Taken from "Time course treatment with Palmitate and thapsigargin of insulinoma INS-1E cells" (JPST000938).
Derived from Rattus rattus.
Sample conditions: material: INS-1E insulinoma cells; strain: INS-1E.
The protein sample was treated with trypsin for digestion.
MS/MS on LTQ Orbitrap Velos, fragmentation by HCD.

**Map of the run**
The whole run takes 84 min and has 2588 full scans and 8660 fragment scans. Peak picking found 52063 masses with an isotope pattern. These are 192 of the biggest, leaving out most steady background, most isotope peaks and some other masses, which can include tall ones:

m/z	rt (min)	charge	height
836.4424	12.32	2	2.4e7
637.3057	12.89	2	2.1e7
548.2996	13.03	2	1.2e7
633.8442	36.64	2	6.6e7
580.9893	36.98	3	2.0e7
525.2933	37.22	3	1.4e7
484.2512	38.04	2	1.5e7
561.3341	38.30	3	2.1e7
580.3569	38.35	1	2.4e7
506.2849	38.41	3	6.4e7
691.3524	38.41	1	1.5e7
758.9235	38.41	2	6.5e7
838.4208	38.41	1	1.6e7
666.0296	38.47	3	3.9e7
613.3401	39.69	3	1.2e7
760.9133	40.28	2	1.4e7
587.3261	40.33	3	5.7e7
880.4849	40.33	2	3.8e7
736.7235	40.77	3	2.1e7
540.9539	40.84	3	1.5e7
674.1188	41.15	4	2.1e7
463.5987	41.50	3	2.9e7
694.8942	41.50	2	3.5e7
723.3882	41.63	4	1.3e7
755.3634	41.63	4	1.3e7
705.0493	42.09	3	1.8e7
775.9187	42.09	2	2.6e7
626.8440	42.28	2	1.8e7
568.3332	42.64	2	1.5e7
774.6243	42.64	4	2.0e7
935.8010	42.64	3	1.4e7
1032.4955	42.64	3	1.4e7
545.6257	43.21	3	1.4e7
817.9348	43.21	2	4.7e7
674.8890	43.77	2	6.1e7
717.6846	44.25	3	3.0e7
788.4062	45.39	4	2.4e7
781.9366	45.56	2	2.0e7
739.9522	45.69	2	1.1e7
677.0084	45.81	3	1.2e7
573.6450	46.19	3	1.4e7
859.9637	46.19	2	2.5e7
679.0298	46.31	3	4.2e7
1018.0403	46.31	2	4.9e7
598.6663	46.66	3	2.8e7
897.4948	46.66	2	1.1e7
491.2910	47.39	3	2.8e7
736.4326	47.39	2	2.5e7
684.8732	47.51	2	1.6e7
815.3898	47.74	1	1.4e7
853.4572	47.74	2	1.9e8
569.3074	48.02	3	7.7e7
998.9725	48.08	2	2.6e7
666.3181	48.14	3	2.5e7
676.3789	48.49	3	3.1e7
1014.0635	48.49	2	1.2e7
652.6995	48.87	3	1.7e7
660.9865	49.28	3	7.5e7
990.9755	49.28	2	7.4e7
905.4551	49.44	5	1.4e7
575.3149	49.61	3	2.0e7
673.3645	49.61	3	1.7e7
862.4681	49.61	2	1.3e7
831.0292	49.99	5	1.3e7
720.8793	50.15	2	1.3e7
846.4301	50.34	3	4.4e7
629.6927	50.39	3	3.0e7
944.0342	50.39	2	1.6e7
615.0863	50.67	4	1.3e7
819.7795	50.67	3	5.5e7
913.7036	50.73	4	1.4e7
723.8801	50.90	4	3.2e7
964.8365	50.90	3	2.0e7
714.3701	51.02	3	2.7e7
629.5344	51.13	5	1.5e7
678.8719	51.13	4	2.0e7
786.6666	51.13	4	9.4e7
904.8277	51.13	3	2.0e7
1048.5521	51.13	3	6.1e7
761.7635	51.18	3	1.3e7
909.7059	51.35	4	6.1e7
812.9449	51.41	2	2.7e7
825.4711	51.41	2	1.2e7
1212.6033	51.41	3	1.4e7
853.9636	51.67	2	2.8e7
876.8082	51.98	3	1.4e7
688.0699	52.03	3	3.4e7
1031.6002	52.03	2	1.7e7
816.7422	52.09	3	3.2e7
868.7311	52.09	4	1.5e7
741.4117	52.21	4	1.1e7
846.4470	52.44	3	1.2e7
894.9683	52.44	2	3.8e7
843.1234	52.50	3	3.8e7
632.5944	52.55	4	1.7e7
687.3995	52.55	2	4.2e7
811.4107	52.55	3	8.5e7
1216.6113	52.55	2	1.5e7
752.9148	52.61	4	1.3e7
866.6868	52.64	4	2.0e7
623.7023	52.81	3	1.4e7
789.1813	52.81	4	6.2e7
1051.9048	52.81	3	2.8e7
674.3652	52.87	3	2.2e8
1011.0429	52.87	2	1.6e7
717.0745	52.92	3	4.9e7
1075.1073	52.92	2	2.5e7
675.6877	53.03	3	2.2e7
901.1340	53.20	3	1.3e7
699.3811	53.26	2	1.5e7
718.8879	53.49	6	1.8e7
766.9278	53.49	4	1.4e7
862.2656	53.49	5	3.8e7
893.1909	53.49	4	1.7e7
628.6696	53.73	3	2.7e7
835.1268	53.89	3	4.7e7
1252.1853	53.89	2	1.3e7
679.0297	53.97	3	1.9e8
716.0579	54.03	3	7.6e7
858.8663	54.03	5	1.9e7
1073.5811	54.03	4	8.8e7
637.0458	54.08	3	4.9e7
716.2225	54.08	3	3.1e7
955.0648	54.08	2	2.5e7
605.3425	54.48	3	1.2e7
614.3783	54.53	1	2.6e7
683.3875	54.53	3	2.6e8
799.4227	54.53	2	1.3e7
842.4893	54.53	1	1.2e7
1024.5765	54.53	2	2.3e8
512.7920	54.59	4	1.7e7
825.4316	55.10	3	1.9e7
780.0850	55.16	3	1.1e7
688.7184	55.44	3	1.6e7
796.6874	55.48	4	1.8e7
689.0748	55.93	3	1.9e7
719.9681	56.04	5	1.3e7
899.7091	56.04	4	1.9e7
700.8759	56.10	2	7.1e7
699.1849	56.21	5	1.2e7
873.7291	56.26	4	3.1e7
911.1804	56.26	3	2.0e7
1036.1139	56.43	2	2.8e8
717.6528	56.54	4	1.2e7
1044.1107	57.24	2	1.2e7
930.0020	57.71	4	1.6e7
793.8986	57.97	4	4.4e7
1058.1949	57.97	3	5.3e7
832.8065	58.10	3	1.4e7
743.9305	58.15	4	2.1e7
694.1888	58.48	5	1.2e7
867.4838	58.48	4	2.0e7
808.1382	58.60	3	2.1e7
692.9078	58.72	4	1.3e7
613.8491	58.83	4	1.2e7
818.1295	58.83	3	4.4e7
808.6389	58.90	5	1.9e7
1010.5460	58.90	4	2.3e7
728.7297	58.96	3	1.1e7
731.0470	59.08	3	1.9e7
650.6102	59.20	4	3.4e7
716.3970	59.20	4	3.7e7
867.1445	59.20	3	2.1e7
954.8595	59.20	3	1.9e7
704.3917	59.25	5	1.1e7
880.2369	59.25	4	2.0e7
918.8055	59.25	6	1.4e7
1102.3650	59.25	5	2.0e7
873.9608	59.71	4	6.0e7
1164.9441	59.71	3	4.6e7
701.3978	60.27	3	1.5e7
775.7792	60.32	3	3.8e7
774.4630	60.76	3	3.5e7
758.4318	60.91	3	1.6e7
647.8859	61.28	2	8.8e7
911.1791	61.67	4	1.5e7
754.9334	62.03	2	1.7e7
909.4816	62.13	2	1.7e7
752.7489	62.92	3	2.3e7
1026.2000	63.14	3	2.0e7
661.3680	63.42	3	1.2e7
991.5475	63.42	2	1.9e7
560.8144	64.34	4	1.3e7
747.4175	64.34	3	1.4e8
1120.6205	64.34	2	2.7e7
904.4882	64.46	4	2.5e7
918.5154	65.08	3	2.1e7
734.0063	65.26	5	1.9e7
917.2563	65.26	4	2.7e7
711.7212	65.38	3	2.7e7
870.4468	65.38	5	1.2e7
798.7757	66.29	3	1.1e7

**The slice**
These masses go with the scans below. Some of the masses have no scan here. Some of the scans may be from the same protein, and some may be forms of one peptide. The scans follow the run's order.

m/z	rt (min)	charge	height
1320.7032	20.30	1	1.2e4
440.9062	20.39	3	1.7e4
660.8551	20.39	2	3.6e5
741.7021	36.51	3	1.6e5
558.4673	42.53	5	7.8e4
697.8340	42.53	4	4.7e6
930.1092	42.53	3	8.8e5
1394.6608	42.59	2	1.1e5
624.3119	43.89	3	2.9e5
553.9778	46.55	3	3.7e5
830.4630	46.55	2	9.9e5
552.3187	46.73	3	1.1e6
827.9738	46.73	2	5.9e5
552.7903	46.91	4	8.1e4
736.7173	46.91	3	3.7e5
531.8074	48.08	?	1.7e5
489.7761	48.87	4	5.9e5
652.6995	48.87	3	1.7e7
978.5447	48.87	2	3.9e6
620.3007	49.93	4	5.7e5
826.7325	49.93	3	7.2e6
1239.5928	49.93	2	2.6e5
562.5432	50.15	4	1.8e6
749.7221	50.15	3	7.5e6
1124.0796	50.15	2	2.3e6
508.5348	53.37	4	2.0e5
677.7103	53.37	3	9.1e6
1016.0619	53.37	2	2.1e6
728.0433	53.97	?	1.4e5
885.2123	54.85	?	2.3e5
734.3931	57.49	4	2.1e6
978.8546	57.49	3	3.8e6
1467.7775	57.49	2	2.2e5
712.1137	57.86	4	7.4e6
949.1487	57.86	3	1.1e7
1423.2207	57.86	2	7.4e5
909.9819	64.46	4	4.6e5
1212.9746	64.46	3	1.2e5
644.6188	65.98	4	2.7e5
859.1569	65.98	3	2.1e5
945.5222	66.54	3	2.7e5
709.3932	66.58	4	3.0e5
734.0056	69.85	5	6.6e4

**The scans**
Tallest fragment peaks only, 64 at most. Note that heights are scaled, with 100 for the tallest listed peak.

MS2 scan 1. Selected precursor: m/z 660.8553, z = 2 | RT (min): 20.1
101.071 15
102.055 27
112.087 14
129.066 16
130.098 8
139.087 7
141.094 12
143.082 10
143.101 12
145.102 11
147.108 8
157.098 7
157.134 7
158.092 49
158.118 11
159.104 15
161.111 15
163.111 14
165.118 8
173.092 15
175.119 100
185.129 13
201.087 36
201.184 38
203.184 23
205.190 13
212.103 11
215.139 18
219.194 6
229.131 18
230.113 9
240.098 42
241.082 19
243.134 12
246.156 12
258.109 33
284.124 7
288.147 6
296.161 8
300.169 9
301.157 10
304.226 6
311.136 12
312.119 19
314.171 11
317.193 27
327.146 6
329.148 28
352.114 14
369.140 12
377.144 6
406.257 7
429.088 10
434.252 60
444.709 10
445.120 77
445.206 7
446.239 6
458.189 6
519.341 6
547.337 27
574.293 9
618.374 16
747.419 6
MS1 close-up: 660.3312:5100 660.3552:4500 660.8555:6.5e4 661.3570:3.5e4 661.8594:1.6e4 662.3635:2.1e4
Peak identities:
- y1, 175.119
- y2, 246.156
- y3, 317.193
- y4, 446.239
- y5, 574.293
- b1, 434.252
- b2, 547.337
- b3, 618.374
- b4, 747.419
- y1-NH3, 158.092
- y2-NH3, 229.131
- y3-NH3, 300.169
- a1, 406.257
- a2, 519.341
- LAE-H2O internal, 296.161
- AEQ-H2O internal, 311.136
- LAE internal, 314.171
- AEQ internal, 329.148
- AEQE internal, 458.189
- imm. Q, 101.071
- imm. E, 102.055
- imm. R-NH3, 112.087
Assignment: [iTRAQ8plex]-ELAEQEAAR (confident)

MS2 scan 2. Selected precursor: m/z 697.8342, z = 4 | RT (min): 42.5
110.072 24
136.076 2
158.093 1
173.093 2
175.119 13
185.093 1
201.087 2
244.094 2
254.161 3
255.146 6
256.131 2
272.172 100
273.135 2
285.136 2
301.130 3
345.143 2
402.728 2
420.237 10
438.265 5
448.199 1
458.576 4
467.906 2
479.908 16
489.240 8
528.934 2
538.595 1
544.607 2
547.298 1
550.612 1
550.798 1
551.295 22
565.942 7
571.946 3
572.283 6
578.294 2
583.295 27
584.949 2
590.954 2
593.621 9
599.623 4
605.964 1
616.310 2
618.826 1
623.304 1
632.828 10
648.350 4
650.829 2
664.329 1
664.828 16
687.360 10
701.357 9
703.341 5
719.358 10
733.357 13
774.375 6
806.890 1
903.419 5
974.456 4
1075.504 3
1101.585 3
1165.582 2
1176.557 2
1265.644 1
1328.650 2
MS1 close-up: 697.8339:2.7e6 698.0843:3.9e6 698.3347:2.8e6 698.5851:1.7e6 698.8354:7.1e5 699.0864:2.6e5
Peak identities:
- y1, 175.119
- y2, 272.172
- y5, 616.310
- y6, 703.341
- y7, 774.375
- y8, 903.419
- y9, 974.456
- y10, 1075.504
- y11, 1176.557
- b1, 420.237
- b3, 648.350
- b4++, 402.728
- b7, 1165.582
- b7++, 583.295
- b8, 1328.650
- b8++, 664.828
- b9++, 733.357
- b9+++, 489.240
- b10++, 806.890
- b11+++, 571.946
- y1-NH3, 158.093
- y2-H2O, 254.161
- y2-NH3, 255.146
- b7-CH4SO, 1101.585
- TA internal, 173.093
- AE internal, 201.087
- QD internal, 244.094
- YH-CO internal, 273.135
- HF internal, 285.136
- YH internal, 301.130
- TQD internal, 345.143
- YHF internal, 448.199
- imm. H, 110.072
- imm. Y, 136.076
- b11+++ isotope, 572.283
Assignment: [iTRAQ8plex]-DLDRVM[Oxidation]DYHFTTAEASTQDPR (confident)

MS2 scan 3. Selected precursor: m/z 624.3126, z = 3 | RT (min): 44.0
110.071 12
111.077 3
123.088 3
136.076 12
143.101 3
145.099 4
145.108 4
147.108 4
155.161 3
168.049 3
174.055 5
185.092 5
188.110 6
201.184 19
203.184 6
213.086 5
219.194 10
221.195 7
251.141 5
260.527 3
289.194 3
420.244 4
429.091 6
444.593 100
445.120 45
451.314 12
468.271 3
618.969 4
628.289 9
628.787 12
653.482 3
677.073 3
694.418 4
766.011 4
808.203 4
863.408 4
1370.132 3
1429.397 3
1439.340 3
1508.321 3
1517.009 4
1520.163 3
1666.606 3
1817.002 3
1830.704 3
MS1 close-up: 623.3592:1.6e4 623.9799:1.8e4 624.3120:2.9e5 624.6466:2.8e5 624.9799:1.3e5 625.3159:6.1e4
Peak identities: none made
Assignment: no reliable match

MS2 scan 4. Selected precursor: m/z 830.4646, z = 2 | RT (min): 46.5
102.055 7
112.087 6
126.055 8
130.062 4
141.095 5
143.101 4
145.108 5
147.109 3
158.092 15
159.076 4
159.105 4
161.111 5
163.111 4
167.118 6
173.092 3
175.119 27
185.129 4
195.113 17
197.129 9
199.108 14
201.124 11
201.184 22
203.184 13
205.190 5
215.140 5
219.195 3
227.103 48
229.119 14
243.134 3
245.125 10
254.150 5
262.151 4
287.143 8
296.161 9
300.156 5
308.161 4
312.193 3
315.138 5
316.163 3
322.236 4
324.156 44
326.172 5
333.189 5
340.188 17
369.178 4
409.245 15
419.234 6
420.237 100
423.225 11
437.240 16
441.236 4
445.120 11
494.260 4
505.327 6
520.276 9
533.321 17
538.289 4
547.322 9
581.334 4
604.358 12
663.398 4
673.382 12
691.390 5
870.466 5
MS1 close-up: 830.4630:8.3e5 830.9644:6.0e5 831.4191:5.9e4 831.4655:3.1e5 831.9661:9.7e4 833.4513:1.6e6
Peak identities:
- y1, 175.119
- y2, 262.151
- y3, 333.189
- y5, 547.322
- y8, 870.466
- b1, 420.237
- b2, 533.321
- b3, 604.358
- b4, 691.390
- y1-NH3, 158.092
- y2-NH3, 245.125
- y3-NH3, 316.163
- y10-NH3++, 520.276
- b4-H2O, 673.382
- a2, 505.327
- a4, 663.398
- PPE internal, 324.156
- PEL internal, 340.188
- VPPE internal, 423.225
- PPEL internal, 437.240
- PELT internal, 441.236
- PPELT internal, 538.289
- imm. E, 102.055
- imm. R-NH3, 112.087
Assignment: [iTRAQ8plex]-DLASVPPELTASR (confident)

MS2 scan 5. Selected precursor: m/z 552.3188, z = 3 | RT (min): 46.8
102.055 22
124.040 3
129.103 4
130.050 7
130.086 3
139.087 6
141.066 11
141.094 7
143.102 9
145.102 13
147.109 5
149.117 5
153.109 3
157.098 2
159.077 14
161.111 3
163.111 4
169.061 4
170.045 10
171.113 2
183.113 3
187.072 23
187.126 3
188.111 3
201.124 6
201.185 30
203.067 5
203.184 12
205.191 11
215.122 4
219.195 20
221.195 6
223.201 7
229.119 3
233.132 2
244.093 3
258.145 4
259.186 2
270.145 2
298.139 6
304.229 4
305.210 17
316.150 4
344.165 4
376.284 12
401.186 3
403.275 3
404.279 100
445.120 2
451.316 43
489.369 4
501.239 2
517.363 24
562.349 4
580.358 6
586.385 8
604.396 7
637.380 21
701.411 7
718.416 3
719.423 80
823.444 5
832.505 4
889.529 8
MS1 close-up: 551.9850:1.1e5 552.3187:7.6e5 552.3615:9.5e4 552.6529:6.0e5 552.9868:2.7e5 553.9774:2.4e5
Peak identities:
- y1, 451.316
- y2, 580.358
- y3, 637.380
- y5, 823.444
- b1, 404.279
- b2, 517.363
- b3, 604.396
- b4, 719.423
- b5, 832.505
- b6, 889.529
- y2-H2O, 562.349
- b3-H2O, 586.385
- b4-H2O, 701.411
- a1, 376.284
- a2, 489.369
- GE-CO internal, 159.077
- GE-H2O internal, 169.061
- LG internal, 171.113
- LS-H2O internal, 183.113
- GE internal, 187.072
- LS internal, 201.124
- SD internal, 203.067
- DL internal, 229.119
- GEG internal, 244.093
- LSD-H2O internal, 298.139
- LSD internal, 316.150
- imm. E, 102.055
- cleaved tag, 305.210
Assignment: [iTRAQ8plex]-VLSDLGEGEK[iTRAQ8plex] (confident)

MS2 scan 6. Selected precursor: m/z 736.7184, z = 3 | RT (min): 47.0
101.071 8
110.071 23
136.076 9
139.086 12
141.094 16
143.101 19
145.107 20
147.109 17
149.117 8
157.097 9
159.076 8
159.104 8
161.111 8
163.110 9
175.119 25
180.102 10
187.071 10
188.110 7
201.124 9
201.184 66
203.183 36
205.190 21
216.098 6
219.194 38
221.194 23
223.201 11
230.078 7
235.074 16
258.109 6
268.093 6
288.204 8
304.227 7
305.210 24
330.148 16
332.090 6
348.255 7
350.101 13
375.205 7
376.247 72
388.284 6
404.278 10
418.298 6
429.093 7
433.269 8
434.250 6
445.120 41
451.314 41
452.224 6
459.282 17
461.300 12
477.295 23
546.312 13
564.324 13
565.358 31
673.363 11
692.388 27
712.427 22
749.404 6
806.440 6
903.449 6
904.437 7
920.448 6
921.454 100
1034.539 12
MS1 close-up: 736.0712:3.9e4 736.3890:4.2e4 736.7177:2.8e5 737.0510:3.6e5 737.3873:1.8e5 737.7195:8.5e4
Peak identities:
- y1, 451.314
- y2, 565.358
- y3, 712.427
- b1, 376.247
- b2, 477.295
- b3, 564.324
- b4, 692.388
- b5, 749.404
- b7, 921.454
- b8, 1034.539
- b2-H2O, 459.282
- b3-H2O, 546.312
- b7-H2O, 903.449
- b7-NH3, 904.437
- a1, 348.255
- GGD internal, 230.078
- M[Oxidation]SD-H2O internal, 332.090
- M[Oxidation]SD internal, 350.101
- LFN internal, 375.205
- imm. Q, 101.071
- cleaved tag, 305.210
Assignment: [iTRAQ8plex]-ATSQGGDLM[Oxidation]SDLFNK[iTRAQ8plex] (confident)

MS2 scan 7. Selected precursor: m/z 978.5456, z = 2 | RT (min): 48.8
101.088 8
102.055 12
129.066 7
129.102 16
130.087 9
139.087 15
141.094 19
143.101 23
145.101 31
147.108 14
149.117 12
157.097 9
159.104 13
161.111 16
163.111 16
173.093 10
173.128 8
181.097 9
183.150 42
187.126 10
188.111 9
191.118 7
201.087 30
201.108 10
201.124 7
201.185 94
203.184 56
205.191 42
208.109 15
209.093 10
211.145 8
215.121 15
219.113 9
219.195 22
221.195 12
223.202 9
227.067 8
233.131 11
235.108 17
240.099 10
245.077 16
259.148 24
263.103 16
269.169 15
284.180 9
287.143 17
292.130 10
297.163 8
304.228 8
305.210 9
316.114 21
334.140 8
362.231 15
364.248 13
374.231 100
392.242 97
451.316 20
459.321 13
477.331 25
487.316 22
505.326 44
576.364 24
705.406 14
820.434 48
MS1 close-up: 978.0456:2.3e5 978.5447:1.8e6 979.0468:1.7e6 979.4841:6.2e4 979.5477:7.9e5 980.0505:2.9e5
Peak identities:
- y1, 451.316
- b1, 392.242
- b2, 505.326
- b3, 576.364
- b4, 705.406
- b5, 820.434
- b2-H2O, 487.316
- a1, 364.248
- a2, 477.331
- AED internal, 316.114
- DFA internal, 334.140
- imm. E, 102.055
- cleaved tag, 305.210
Assignment: [iTRAQ8plex]-SLAEDFAEQPIK[iTRAQ8plex] (confident)

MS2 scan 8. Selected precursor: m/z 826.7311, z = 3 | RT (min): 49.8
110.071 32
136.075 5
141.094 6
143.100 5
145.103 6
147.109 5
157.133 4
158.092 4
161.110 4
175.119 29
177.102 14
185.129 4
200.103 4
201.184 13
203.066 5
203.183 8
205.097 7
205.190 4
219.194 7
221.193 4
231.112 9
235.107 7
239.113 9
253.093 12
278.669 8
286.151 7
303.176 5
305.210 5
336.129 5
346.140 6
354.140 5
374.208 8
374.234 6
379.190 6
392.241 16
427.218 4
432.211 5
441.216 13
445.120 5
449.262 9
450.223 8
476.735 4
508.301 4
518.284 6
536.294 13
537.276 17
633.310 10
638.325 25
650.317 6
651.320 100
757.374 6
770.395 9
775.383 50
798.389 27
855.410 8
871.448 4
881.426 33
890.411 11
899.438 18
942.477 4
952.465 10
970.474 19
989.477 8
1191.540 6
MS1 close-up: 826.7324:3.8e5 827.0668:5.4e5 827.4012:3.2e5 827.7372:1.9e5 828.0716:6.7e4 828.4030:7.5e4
Peak identities:
- y1, 175.119
- y2, 303.176
- y3, 374.208
- y4, 537.276
- y5, 638.325
- y6, 775.383
- y7, 890.411
- y8, 989.477
- y10, 1191.540
- b1, 392.241
- b2, 449.262
- b3, 536.294
- b4, 651.320
- b5, 798.389
- b6, 899.438
- b7, 970.474
- y1-NH3, 158.092
- y2-NH3, 286.151
- y6-H2O, 757.374
- y6-H2O++, 379.190
- b3-H2O, 518.284
- b4-H2O, 633.310
- b6-H2O, 881.426
- b7-H2O, 952.465
- a3, 508.301
- a5, 770.395
- a6, 871.448
- a7, 942.477
- AL-CO internal, 157.133
- GF-CO internal, 177.102
- AL internal, 185.129
- AQ internal, 200.103
- SD internal, 203.066
- GF internal, 205.097
- FS internal, 235.107
- HT internal, 239.113
- DH internal, 253.093
- DHT-H2O internal, 336.129
- DHT internal, 354.140
- imm. H, 110.071
- imm. Y, 136.075
- cleaved tag, 305.210
Assignment: [iTRAQ8plex]-SGSDFTALGFSDVDHTYAQR (confident)

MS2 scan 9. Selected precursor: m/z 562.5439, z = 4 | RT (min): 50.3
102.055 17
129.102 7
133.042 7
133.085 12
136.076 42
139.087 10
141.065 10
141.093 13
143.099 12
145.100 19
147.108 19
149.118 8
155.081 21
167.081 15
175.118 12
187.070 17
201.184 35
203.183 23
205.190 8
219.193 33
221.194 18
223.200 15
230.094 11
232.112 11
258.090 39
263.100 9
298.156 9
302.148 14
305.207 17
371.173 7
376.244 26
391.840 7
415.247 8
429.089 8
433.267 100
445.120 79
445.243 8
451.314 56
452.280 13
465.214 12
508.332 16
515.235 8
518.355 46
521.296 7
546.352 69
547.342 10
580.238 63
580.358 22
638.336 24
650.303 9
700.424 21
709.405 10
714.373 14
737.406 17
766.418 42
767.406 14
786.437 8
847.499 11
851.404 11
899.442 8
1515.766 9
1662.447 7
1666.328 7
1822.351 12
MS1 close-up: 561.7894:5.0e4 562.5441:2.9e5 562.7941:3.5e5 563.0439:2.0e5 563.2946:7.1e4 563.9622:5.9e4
Peak identities:
- y1, 451.314
- y2, 580.358
- y3, 709.405
- y4, 766.418
- y12++, 851.404
- b1, 376.244
- b2, 433.267
- b3, 546.352
- b5, 700.424
- b6, 847.499
- y13-NH3++, 899.442
- a3, 518.355
- PGF internal, 302.148
- PGFY internal, 465.214
- PGFYD internal, 580.238
- imm. E, 102.055
- imm. C(cam), 133.042
- imm. Y, 136.076
- cleaved tag, 305.207
Assignment: [iTRAQ8plex]-AGLPGFYDPC[Carbamidomethyl]VGEEK[iTRAQ8plex] (confident)

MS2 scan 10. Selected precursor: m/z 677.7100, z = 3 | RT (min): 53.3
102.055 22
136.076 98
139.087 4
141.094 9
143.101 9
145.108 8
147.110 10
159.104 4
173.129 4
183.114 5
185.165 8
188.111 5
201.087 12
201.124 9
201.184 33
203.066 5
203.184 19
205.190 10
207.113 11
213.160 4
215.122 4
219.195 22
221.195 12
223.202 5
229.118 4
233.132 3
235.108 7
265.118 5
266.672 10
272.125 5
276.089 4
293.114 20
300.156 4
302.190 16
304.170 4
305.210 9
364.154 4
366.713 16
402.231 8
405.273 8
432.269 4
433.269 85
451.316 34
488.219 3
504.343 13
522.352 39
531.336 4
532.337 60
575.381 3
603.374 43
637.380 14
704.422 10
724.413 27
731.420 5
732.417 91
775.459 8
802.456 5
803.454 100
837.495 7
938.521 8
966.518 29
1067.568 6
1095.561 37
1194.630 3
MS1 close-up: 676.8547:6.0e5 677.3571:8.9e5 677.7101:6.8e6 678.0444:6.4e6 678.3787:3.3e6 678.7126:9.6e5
Peak identities:
- y1, 451.316
- y2, 522.352
- y3, 637.380
- y4, 724.413
- y5, 837.495
- b1, 433.269
- b2, 532.337
- b3, 603.374
- b4, 732.417
- b5, 803.454
- b6, 966.518
- b7, 1095.561
- b8, 1194.630
- a1, 405.273
- a2, 504.343
- a3, 575.381
- a4, 704.422
- a5, 775.459
- a6, 938.521
- a7, 1067.568
- LS-CO internal, 173.129
- LS-H2O internal, 183.114
- VL-CO internal, 185.165
- AE internal, 201.087
- LS internal, 201.124
- SD internal, 203.066
- AY-CO internal, 207.113
- VL internal, 213.160
- EV internal, 229.118
- AY internal, 235.108
- YE-CO internal, 265.118
- AEA internal, 272.125
- YE internal, 293.114
- VAE internal, 300.156
- EAY internal, 364.154
- imm. E, 102.055
- imm. Y, 136.076
- cleaved tag, 305.210
Assignment: [iTRAQ8plex]-QVAEAYEVLSDAK[iTRAQ8plex] (confident)

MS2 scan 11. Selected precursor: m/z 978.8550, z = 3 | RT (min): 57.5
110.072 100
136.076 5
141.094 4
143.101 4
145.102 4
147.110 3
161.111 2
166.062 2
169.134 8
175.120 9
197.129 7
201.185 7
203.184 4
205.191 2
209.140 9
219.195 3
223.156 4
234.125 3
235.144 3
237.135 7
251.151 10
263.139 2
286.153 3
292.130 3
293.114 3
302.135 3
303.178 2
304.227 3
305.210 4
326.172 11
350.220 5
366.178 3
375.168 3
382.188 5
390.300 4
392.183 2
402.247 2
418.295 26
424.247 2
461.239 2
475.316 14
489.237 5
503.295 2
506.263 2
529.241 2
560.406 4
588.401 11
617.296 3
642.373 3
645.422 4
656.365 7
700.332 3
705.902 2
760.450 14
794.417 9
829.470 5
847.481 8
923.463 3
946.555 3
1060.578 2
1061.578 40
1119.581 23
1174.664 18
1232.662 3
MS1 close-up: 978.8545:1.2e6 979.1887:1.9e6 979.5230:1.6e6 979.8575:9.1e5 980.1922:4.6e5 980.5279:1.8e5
Peak identities:
- y1, 175.120
- y2, 303.178
- y3, 402.247
- y4, 503.295
- y6, 794.417
- y7, 923.463
- y9, 1119.581
- y10, 1232.662
- b1, 418.295
- b2, 475.316
- b3, 588.401
- b4, 645.422
- b5, 760.450
- b6, 847.481
- b7, 946.555
- b8, 1061.578
- b9, 1174.664
- b10++, 656.365
- b11++, 705.902
- y2-NH3, 286.153
- b6-H2O, 829.470
- a1, 390.300
- a3, 560.406
- PV-CO internal, 169.134
- PV internal, 197.129
- HV-CO internal, 209.140
- LH-CO internal, 223.156
- VY-CO internal, 235.144
- HV internal, 237.135
- LH internal, 251.151
- VY internal, 263.139
- YQ internal, 292.130
- YE internal, 293.114
- DSV internal, 302.135
- PVE internal, 326.172
- LHV internal, 350.220
- DLH internal, 366.178
- VYE internal, 392.183
- PVEY internal, 489.237
- HVYE internal, 529.241
- PVEYQ internal, 617.296
- imm. H, 110.072
- imm. Y, 136.076
- cleaved tag, 305.210
Assignment: [iTRAQ8plex]-LGLGDSVDLHVYEIPVEYQTVQR (confident)

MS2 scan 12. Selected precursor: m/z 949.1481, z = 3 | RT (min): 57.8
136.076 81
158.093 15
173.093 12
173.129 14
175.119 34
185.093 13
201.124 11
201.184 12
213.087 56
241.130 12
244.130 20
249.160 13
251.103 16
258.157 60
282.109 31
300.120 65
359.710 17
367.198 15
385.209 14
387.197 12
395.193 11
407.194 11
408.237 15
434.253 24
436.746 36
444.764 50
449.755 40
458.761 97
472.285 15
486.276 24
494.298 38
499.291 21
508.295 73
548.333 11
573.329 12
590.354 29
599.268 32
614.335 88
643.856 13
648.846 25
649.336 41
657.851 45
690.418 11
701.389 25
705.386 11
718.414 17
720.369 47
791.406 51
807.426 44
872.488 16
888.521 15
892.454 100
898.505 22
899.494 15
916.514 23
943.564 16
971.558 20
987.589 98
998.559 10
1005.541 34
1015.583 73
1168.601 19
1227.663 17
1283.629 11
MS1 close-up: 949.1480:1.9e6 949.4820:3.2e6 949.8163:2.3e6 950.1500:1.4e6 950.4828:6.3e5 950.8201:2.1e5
Peak identities:
- y1, 175.119
- b1, 434.253
- b2, 590.354
- b3, 718.414
- b3++, 359.710
- b4++, 408.237
- b5, 916.514
- b5++, 458.761
- b6, 1015.583
- b6++, 508.295
- b8, 1227.663
- b8++, 614.335
- b9++, 657.851
- b12++, 807.426
- y1-NH3, 158.093
- y2-CH4SO, 258.157
- y3-CH4SO, 387.197
- y6-CH4SO, 720.369
- y7-CH4SO, 791.406
- y8-CH4SO, 892.454
- y9-CH4SO, 1005.541
- y10-CH4SO, 1168.601
- y11-CH4SO, 1283.629
- b2-NH3, 573.329
- b3-NH3, 701.389
- b5-H2O, 898.505
- b5-NH3, 899.494
- b5-H2O++, 449.755
- b6-NH3, 998.559
- b6-H2O++, 499.291
- b9-H2O++, 648.846
- b9-NH3++, 649.336
- b10-H2O++, 705.386
- a3, 690.418
- a5, 888.521
- a6, 987.589
- TA internal, 173.093
- TV-CO internal, 173.129
- PD-CO internal, 185.093
- TV internal, 201.124
- PD internal, 213.087
- TAA internal, 244.130
- PDS-H2O internal, 282.109
- PDS internal, 300.120
- TAAY internal, 407.194
- PDSLAD internal, 599.268
- imm. Y, 136.076
Assignment: [iTRAQ8plex]-ERQPTVPDSLADYITAAYVEM[Oxidation]R (fairly confident)

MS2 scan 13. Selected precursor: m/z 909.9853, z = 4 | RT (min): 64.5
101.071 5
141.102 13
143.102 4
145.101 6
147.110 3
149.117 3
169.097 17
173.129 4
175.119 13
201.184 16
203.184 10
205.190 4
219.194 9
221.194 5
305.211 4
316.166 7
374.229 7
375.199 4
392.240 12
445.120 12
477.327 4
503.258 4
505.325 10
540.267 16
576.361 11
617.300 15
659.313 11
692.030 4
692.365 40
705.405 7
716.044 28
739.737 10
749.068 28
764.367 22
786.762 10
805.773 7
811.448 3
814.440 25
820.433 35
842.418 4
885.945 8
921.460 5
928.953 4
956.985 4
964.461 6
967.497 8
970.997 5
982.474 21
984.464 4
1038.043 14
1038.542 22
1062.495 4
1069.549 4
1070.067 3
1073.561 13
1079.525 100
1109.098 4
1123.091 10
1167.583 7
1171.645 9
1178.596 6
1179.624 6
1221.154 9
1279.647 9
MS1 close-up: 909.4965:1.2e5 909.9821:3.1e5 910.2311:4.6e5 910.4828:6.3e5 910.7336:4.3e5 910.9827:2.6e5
Compared with scan 7, this peptide measures about 1680.84 Da heavier. The peaks in common include scan 7's b1, b2, b3, b4 and b5.
Peak identities:
- y1, 175.119
- y3, 375.199
- y4, 503.258
- y5, 617.300
- y6, 764.367
- y8, 982.474
- y9, 1079.525
- y9++, 540.267
- y10, 1178.596
- y11, 1279.647
- y17+++, 749.068
- y18++, 1171.645
- b1, 392.240
- b2, 505.325
- b3, 576.361
- b4, 705.405
- b5, 820.433
- b6, 967.497
- b7, 1038.542
- b8, 1167.583
- b13++, 1038.043
- b14++, 1073.561
- b15++, 1123.091
- b16++, 1179.624
- y8-H2O, 964.461
- y9-NH3, 1062.495
- b17-H2O++, 1221.154
- a2, 477.327
- PA-CO internal, 141.102
- PA internal, 169.097
- PAF internal, 316.166
- imm. Q, 101.071
- cleaved tag, 305.211
Assignment: [iTRAQ8plex]-SLAEDFAEQPIK[iTRAQ8plex]DAVITVPAFFNQAER + a sodium ion in place of a proton (+21.982 Da) (site open) (fairly confident)

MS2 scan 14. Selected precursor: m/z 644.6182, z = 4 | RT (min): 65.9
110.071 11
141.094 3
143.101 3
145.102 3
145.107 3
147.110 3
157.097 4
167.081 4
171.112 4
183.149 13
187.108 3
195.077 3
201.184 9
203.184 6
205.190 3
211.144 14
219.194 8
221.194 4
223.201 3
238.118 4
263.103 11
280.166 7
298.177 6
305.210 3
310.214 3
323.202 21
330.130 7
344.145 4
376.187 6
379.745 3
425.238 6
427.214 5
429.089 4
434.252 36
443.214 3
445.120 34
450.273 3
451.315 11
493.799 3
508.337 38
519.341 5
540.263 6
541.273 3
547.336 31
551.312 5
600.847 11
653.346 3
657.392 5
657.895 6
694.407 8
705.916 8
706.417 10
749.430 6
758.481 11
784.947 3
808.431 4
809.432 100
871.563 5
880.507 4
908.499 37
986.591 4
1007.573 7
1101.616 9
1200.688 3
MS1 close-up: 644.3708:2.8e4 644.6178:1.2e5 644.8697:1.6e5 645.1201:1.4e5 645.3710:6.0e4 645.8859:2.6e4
Peak identities:
- y1, 451.315
- y2, 508.337
- y3++, 323.202
- y4, 758.481
- y4++, 379.745
- y5, 871.563
- y6, 986.591
- y6++, 493.799
- y7, 1101.616
- y7++, 551.312
- y8, 1200.688
- y8++, 600.847
- y9++, 657.392
- y10++, 705.916
- y11++, 749.430
- y12++, 784.947
- b1, 434.252
- b2, 547.336
- b3, 694.407
- b4, 809.432
- b5, 908.499
- b6, 1007.573
- a2, 519.341
- a5, 880.507
- VA internal, 171.112
- PL-CO internal, 183.149
- PL internal, 211.144
- FD internal, 263.103
- SPL-H2O internal, 280.166
- SPL internal, 298.177
- PLV internal, 310.214
- VDD internal, 330.130
- DDL internal, 344.145
- LFD internal, 376.187
- PLVD internal, 425.238
- LVDD internal, 443.214
- PLVDD internal, 540.263
- PLVDDL internal, 653.346
- imm. H, 110.071
- cleaved tag, 305.210
- PLVDD internal isotope, 541.273
- y9++ isotope, 657.895
- y10++ isotope, 706.417
Assignment: [iTRAQ8plex]-ELFDVVASPLVDDLIHGK[iTRAQ8plex] (confident)

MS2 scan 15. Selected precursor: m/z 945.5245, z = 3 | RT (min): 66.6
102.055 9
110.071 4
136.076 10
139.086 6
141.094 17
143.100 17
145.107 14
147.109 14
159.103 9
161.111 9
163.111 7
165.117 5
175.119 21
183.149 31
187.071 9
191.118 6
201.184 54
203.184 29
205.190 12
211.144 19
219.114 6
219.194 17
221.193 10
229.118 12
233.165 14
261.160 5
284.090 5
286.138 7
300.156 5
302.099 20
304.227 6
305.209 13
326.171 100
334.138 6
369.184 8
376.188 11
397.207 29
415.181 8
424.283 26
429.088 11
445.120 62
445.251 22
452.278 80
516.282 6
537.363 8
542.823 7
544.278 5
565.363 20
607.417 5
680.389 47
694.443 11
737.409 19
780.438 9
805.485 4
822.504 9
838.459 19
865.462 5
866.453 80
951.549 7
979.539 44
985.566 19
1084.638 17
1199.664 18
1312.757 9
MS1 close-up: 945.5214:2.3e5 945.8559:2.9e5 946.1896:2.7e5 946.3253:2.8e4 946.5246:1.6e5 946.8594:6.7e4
Peak identities:
- y1, 175.119
- y2, 607.417
- y3, 694.443
- y4, 822.504
- y5, 985.566
- y6, 1084.638
- y6++, 542.823
- y7, 1199.664
- y8, 1312.757
- b1, 452.278
- b2, 565.363
- b3, 680.389
- b4, 737.409
- b5, 866.453
- b6, 979.539
- y4-NH3, 805.485
- a1, 424.283
- a2, 537.363
- a5, 838.459
- a6, 951.549
- DGE-H2O internal, 284.090
- LDG internal, 286.138
- GEL internal, 300.156
- DGE internal, 302.099
- PLD internal, 326.171
- DAF internal, 334.138
- FID internal, 376.188
- GELP internal, 397.207
- LDGE internal, 415.181
- PLDAF internal, 544.278
- imm. E, 102.055
- imm. Y, 136.076
- cleaved tag, 305.209
Assignment: [iTRAQ8plex]-FLDGELPLDAFIDVYQSK[iTRAQ8plex]R (confident)

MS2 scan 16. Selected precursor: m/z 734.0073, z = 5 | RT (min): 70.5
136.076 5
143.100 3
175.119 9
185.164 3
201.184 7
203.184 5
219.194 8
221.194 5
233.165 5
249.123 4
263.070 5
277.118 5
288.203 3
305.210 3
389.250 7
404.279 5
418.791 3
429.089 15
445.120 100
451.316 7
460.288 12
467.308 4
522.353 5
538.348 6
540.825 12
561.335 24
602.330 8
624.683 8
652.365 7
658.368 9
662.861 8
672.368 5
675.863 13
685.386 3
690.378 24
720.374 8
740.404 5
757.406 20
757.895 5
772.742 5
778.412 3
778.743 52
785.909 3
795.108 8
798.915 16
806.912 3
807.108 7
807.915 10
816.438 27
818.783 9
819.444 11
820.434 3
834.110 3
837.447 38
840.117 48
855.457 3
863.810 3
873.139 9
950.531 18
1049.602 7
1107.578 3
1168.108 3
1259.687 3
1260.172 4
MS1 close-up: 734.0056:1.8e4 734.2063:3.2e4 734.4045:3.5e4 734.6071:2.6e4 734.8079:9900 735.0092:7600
Peak identities:
- y1, 175.119
- y2, 288.203
- y3, 389.250
- y4, 460.288
- y5, 561.335
- y6, 690.378
- y7, 837.447
- y8, 950.531
- y9, 1049.602
- b1, 404.279
- b2++, 418.791
- b4++, 540.825
- b6++, 662.861
- b7++, 720.374
- b8+++, 624.683
- b9+++, 658.368
- b11+++, 740.404
- b12+++, 778.743
- b13+++, 816.438
- b14++, 1259.687
- b14+++, 840.117
- b15+++, 873.139
- y6-H2O, 672.368
- y7-H2O, 819.444
- FE-CO internal, 249.123
- M[Oxidation]D internal, 263.070
- FE internal, 277.118
- cleaved tag, 305.210
- y7-H2O isotope, 820.434
- b14++ isotope, 1260.172
Assignment: [iTRAQ8plex]-VK[iTRAQ8plex]EDEDDK[iTRAQ8plex]TVM[Oxidation]DLAVVLFETATLR (confident)

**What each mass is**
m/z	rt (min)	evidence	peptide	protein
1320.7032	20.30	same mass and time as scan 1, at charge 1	[iTRAQ8plex]-ELAEQEAAR	Plec
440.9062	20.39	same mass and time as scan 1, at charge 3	[iTRAQ8plex]-ELAEQEAAR	Plec
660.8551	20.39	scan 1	[iTRAQ8plex]-ELAEQEAAR	Plec
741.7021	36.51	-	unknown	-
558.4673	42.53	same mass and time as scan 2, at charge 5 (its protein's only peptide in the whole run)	[iTRAQ8plex]-DLDRVM[Oxidation]DYHFTTAEASTQDPR	Bckdk (rests on one peptide)
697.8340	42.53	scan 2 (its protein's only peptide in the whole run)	[iTRAQ8plex]-DLDRVM[Oxidation]DYHFTTAEASTQDPR	Bckdk (rests on one peptide)
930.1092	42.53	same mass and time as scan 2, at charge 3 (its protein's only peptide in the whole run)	[iTRAQ8plex]-DLDRVM[Oxidation]DYHFTTAEASTQDPR	Bckdk (rests on one peptide)
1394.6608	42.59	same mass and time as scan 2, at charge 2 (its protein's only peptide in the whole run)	[iTRAQ8plex]-DLDRVM[Oxidation]DYHFTTAEASTQDPR	Bckdk (rests on one peptide)
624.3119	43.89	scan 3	unknown	-
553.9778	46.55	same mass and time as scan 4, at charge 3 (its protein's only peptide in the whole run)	[iTRAQ8plex]-DLASVPPELTASR	Dvl3 (rests on one peptide)
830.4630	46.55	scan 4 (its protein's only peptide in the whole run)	[iTRAQ8plex]-DLASVPPELTASR	Dvl3 (rests on one peptide)
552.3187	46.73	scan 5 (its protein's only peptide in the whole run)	[iTRAQ8plex]-VLSDLGEGEK[iTRAQ8plex]	Pls1 (rests on one peptide)
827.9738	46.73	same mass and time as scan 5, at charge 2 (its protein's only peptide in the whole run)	[iTRAQ8plex]-VLSDLGEGEK[iTRAQ8plex]	Pls1 (rests on one peptide)
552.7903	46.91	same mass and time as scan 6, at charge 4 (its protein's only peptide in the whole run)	[iTRAQ8plex]-ATSQGGDLM[Oxidation]SDLFNK[iTRAQ8plex]	Washc1 (rests on one peptide)
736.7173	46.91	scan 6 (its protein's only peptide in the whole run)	[iTRAQ8plex]-ATSQGGDLM[Oxidation]SDLFNK[iTRAQ8plex]	Washc1 (rests on one peptide)
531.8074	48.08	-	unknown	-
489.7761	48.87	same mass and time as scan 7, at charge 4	[iTRAQ8plex]-SLAEDFAEQPIK[iTRAQ8plex]	Hyou1
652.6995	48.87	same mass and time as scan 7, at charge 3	[iTRAQ8plex]-SLAEDFAEQPIK[iTRAQ8plex]	Hyou1
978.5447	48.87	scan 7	[iTRAQ8plex]-SLAEDFAEQPIK[iTRAQ8plex]	Hyou1
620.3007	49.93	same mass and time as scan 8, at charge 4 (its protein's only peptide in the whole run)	[iTRAQ8plex]-SGSDFTALGFSDVDHTYAQR	Mkln1 (rests on one peptide)
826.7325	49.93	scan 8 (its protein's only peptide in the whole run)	[iTRAQ8plex]-SGSDFTALGFSDVDHTYAQR	Mkln1 (rests on one peptide)
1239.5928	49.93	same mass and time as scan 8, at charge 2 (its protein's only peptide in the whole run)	[iTRAQ8plex]-SGSDFTALGFSDVDHTYAQR	Mkln1 (rests on one peptide)
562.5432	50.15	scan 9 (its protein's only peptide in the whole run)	[iTRAQ8plex]-AGLPGFYDPC[Carbamidomethyl]VGEEK[iTRAQ8plex]	Dnajc11 (rests on one peptide)
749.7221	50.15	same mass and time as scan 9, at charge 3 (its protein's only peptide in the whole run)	[iTRAQ8plex]-AGLPGFYDPC[Carbamidomethyl]VGEEK[iTRAQ8plex]	Dnajc11 (rests on one peptide)
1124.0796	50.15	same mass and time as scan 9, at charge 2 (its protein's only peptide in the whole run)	[iTRAQ8plex]-AGLPGFYDPC[Carbamidomethyl]VGEEK[iTRAQ8plex]	Dnajc11 (rests on one peptide)
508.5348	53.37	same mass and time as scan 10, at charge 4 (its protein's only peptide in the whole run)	[iTRAQ8plex]-QVAEAYEVLSDAK[iTRAQ8plex]	Dnajb6 (rests on one peptide)
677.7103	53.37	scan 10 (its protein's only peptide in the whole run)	[iTRAQ8plex]-QVAEAYEVLSDAK[iTRAQ8plex]	Dnajb6 (rests on one peptide)
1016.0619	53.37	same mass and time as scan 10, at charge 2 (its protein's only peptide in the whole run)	[iTRAQ8plex]-QVAEAYEVLSDAK[iTRAQ8plex]	Dnajb6 (rests on one peptide)
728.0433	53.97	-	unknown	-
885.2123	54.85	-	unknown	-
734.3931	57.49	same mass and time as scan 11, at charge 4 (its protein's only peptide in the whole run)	[iTRAQ8plex]-LGLGDSVDLHVYEIPVEYQTVQR	Pgpep1 (rests on one peptide)
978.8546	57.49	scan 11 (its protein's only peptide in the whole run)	[iTRAQ8plex]-LGLGDSVDLHVYEIPVEYQTVQR	Pgpep1 (rests on one peptide)
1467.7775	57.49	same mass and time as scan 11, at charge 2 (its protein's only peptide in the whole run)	[iTRAQ8plex]-LGLGDSVDLHVYEIPVEYQTVQR	Pgpep1 (rests on one peptide)
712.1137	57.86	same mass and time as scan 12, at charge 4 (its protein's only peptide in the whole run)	[iTRAQ8plex]-ERQPTVPDSLADYITAAYVEM[Oxidation]R	Mcm7 (rests on one peptide)
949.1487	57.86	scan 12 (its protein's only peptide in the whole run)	[iTRAQ8plex]-ERQPTVPDSLADYITAAYVEM[Oxidation]R	Mcm7 (rests on one peptide)
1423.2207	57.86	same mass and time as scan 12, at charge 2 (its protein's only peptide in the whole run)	[iTRAQ8plex]-ERQPTVPDSLADYITAAYVEM[Oxidation]R	Mcm7 (rests on one peptide)
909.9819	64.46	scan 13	[iTRAQ8plex]-SLAEDFAEQPIK[iTRAQ8plex]DAVITVPAFFNQAER + a sodium ion in place of a proton (+21.982 Da) (site open)	Hyou1
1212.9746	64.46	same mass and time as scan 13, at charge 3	[iTRAQ8plex]-SLAEDFAEQPIK[iTRAQ8plex]DAVITVPAFFNQAER, carrying a sodium ion in place of a proton (+21.982 Da) at an undetermined site	Hyou1
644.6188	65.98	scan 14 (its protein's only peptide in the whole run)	[iTRAQ8plex]-ELFDVVASPLVDDLIHGK[iTRAQ8plex]	Kif23 (rests on one peptide)
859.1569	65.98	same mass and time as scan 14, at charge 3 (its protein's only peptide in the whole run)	[iTRAQ8plex]-ELFDVVASPLVDDLIHGK[iTRAQ8plex]	Kif23 (rests on one peptide)
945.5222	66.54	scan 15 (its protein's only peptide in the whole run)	[iTRAQ8plex]-FLDGELPLDAFIDVYQSK[iTRAQ8plex]R	Vps37b (rests on one peptide)
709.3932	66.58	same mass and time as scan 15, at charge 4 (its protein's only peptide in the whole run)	[iTRAQ8plex]-FLDGELPLDAFIDVYQSK[iTRAQ8plex]R	Vps37b (rests on one peptide)
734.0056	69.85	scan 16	[iTRAQ8plex]-VK[iTRAQ8plex]EDEDDK[iTRAQ8plex]TVM[Oxidation]DLAVVLFETATLR	Hsp90b1

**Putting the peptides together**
- Scans 7 and 13: 2 peptides of Hypoxia up-regulated protein 1 (Hyou1, Q63617, Rattus norvegicus). These scans cover residues 159-185 of its 999 residues.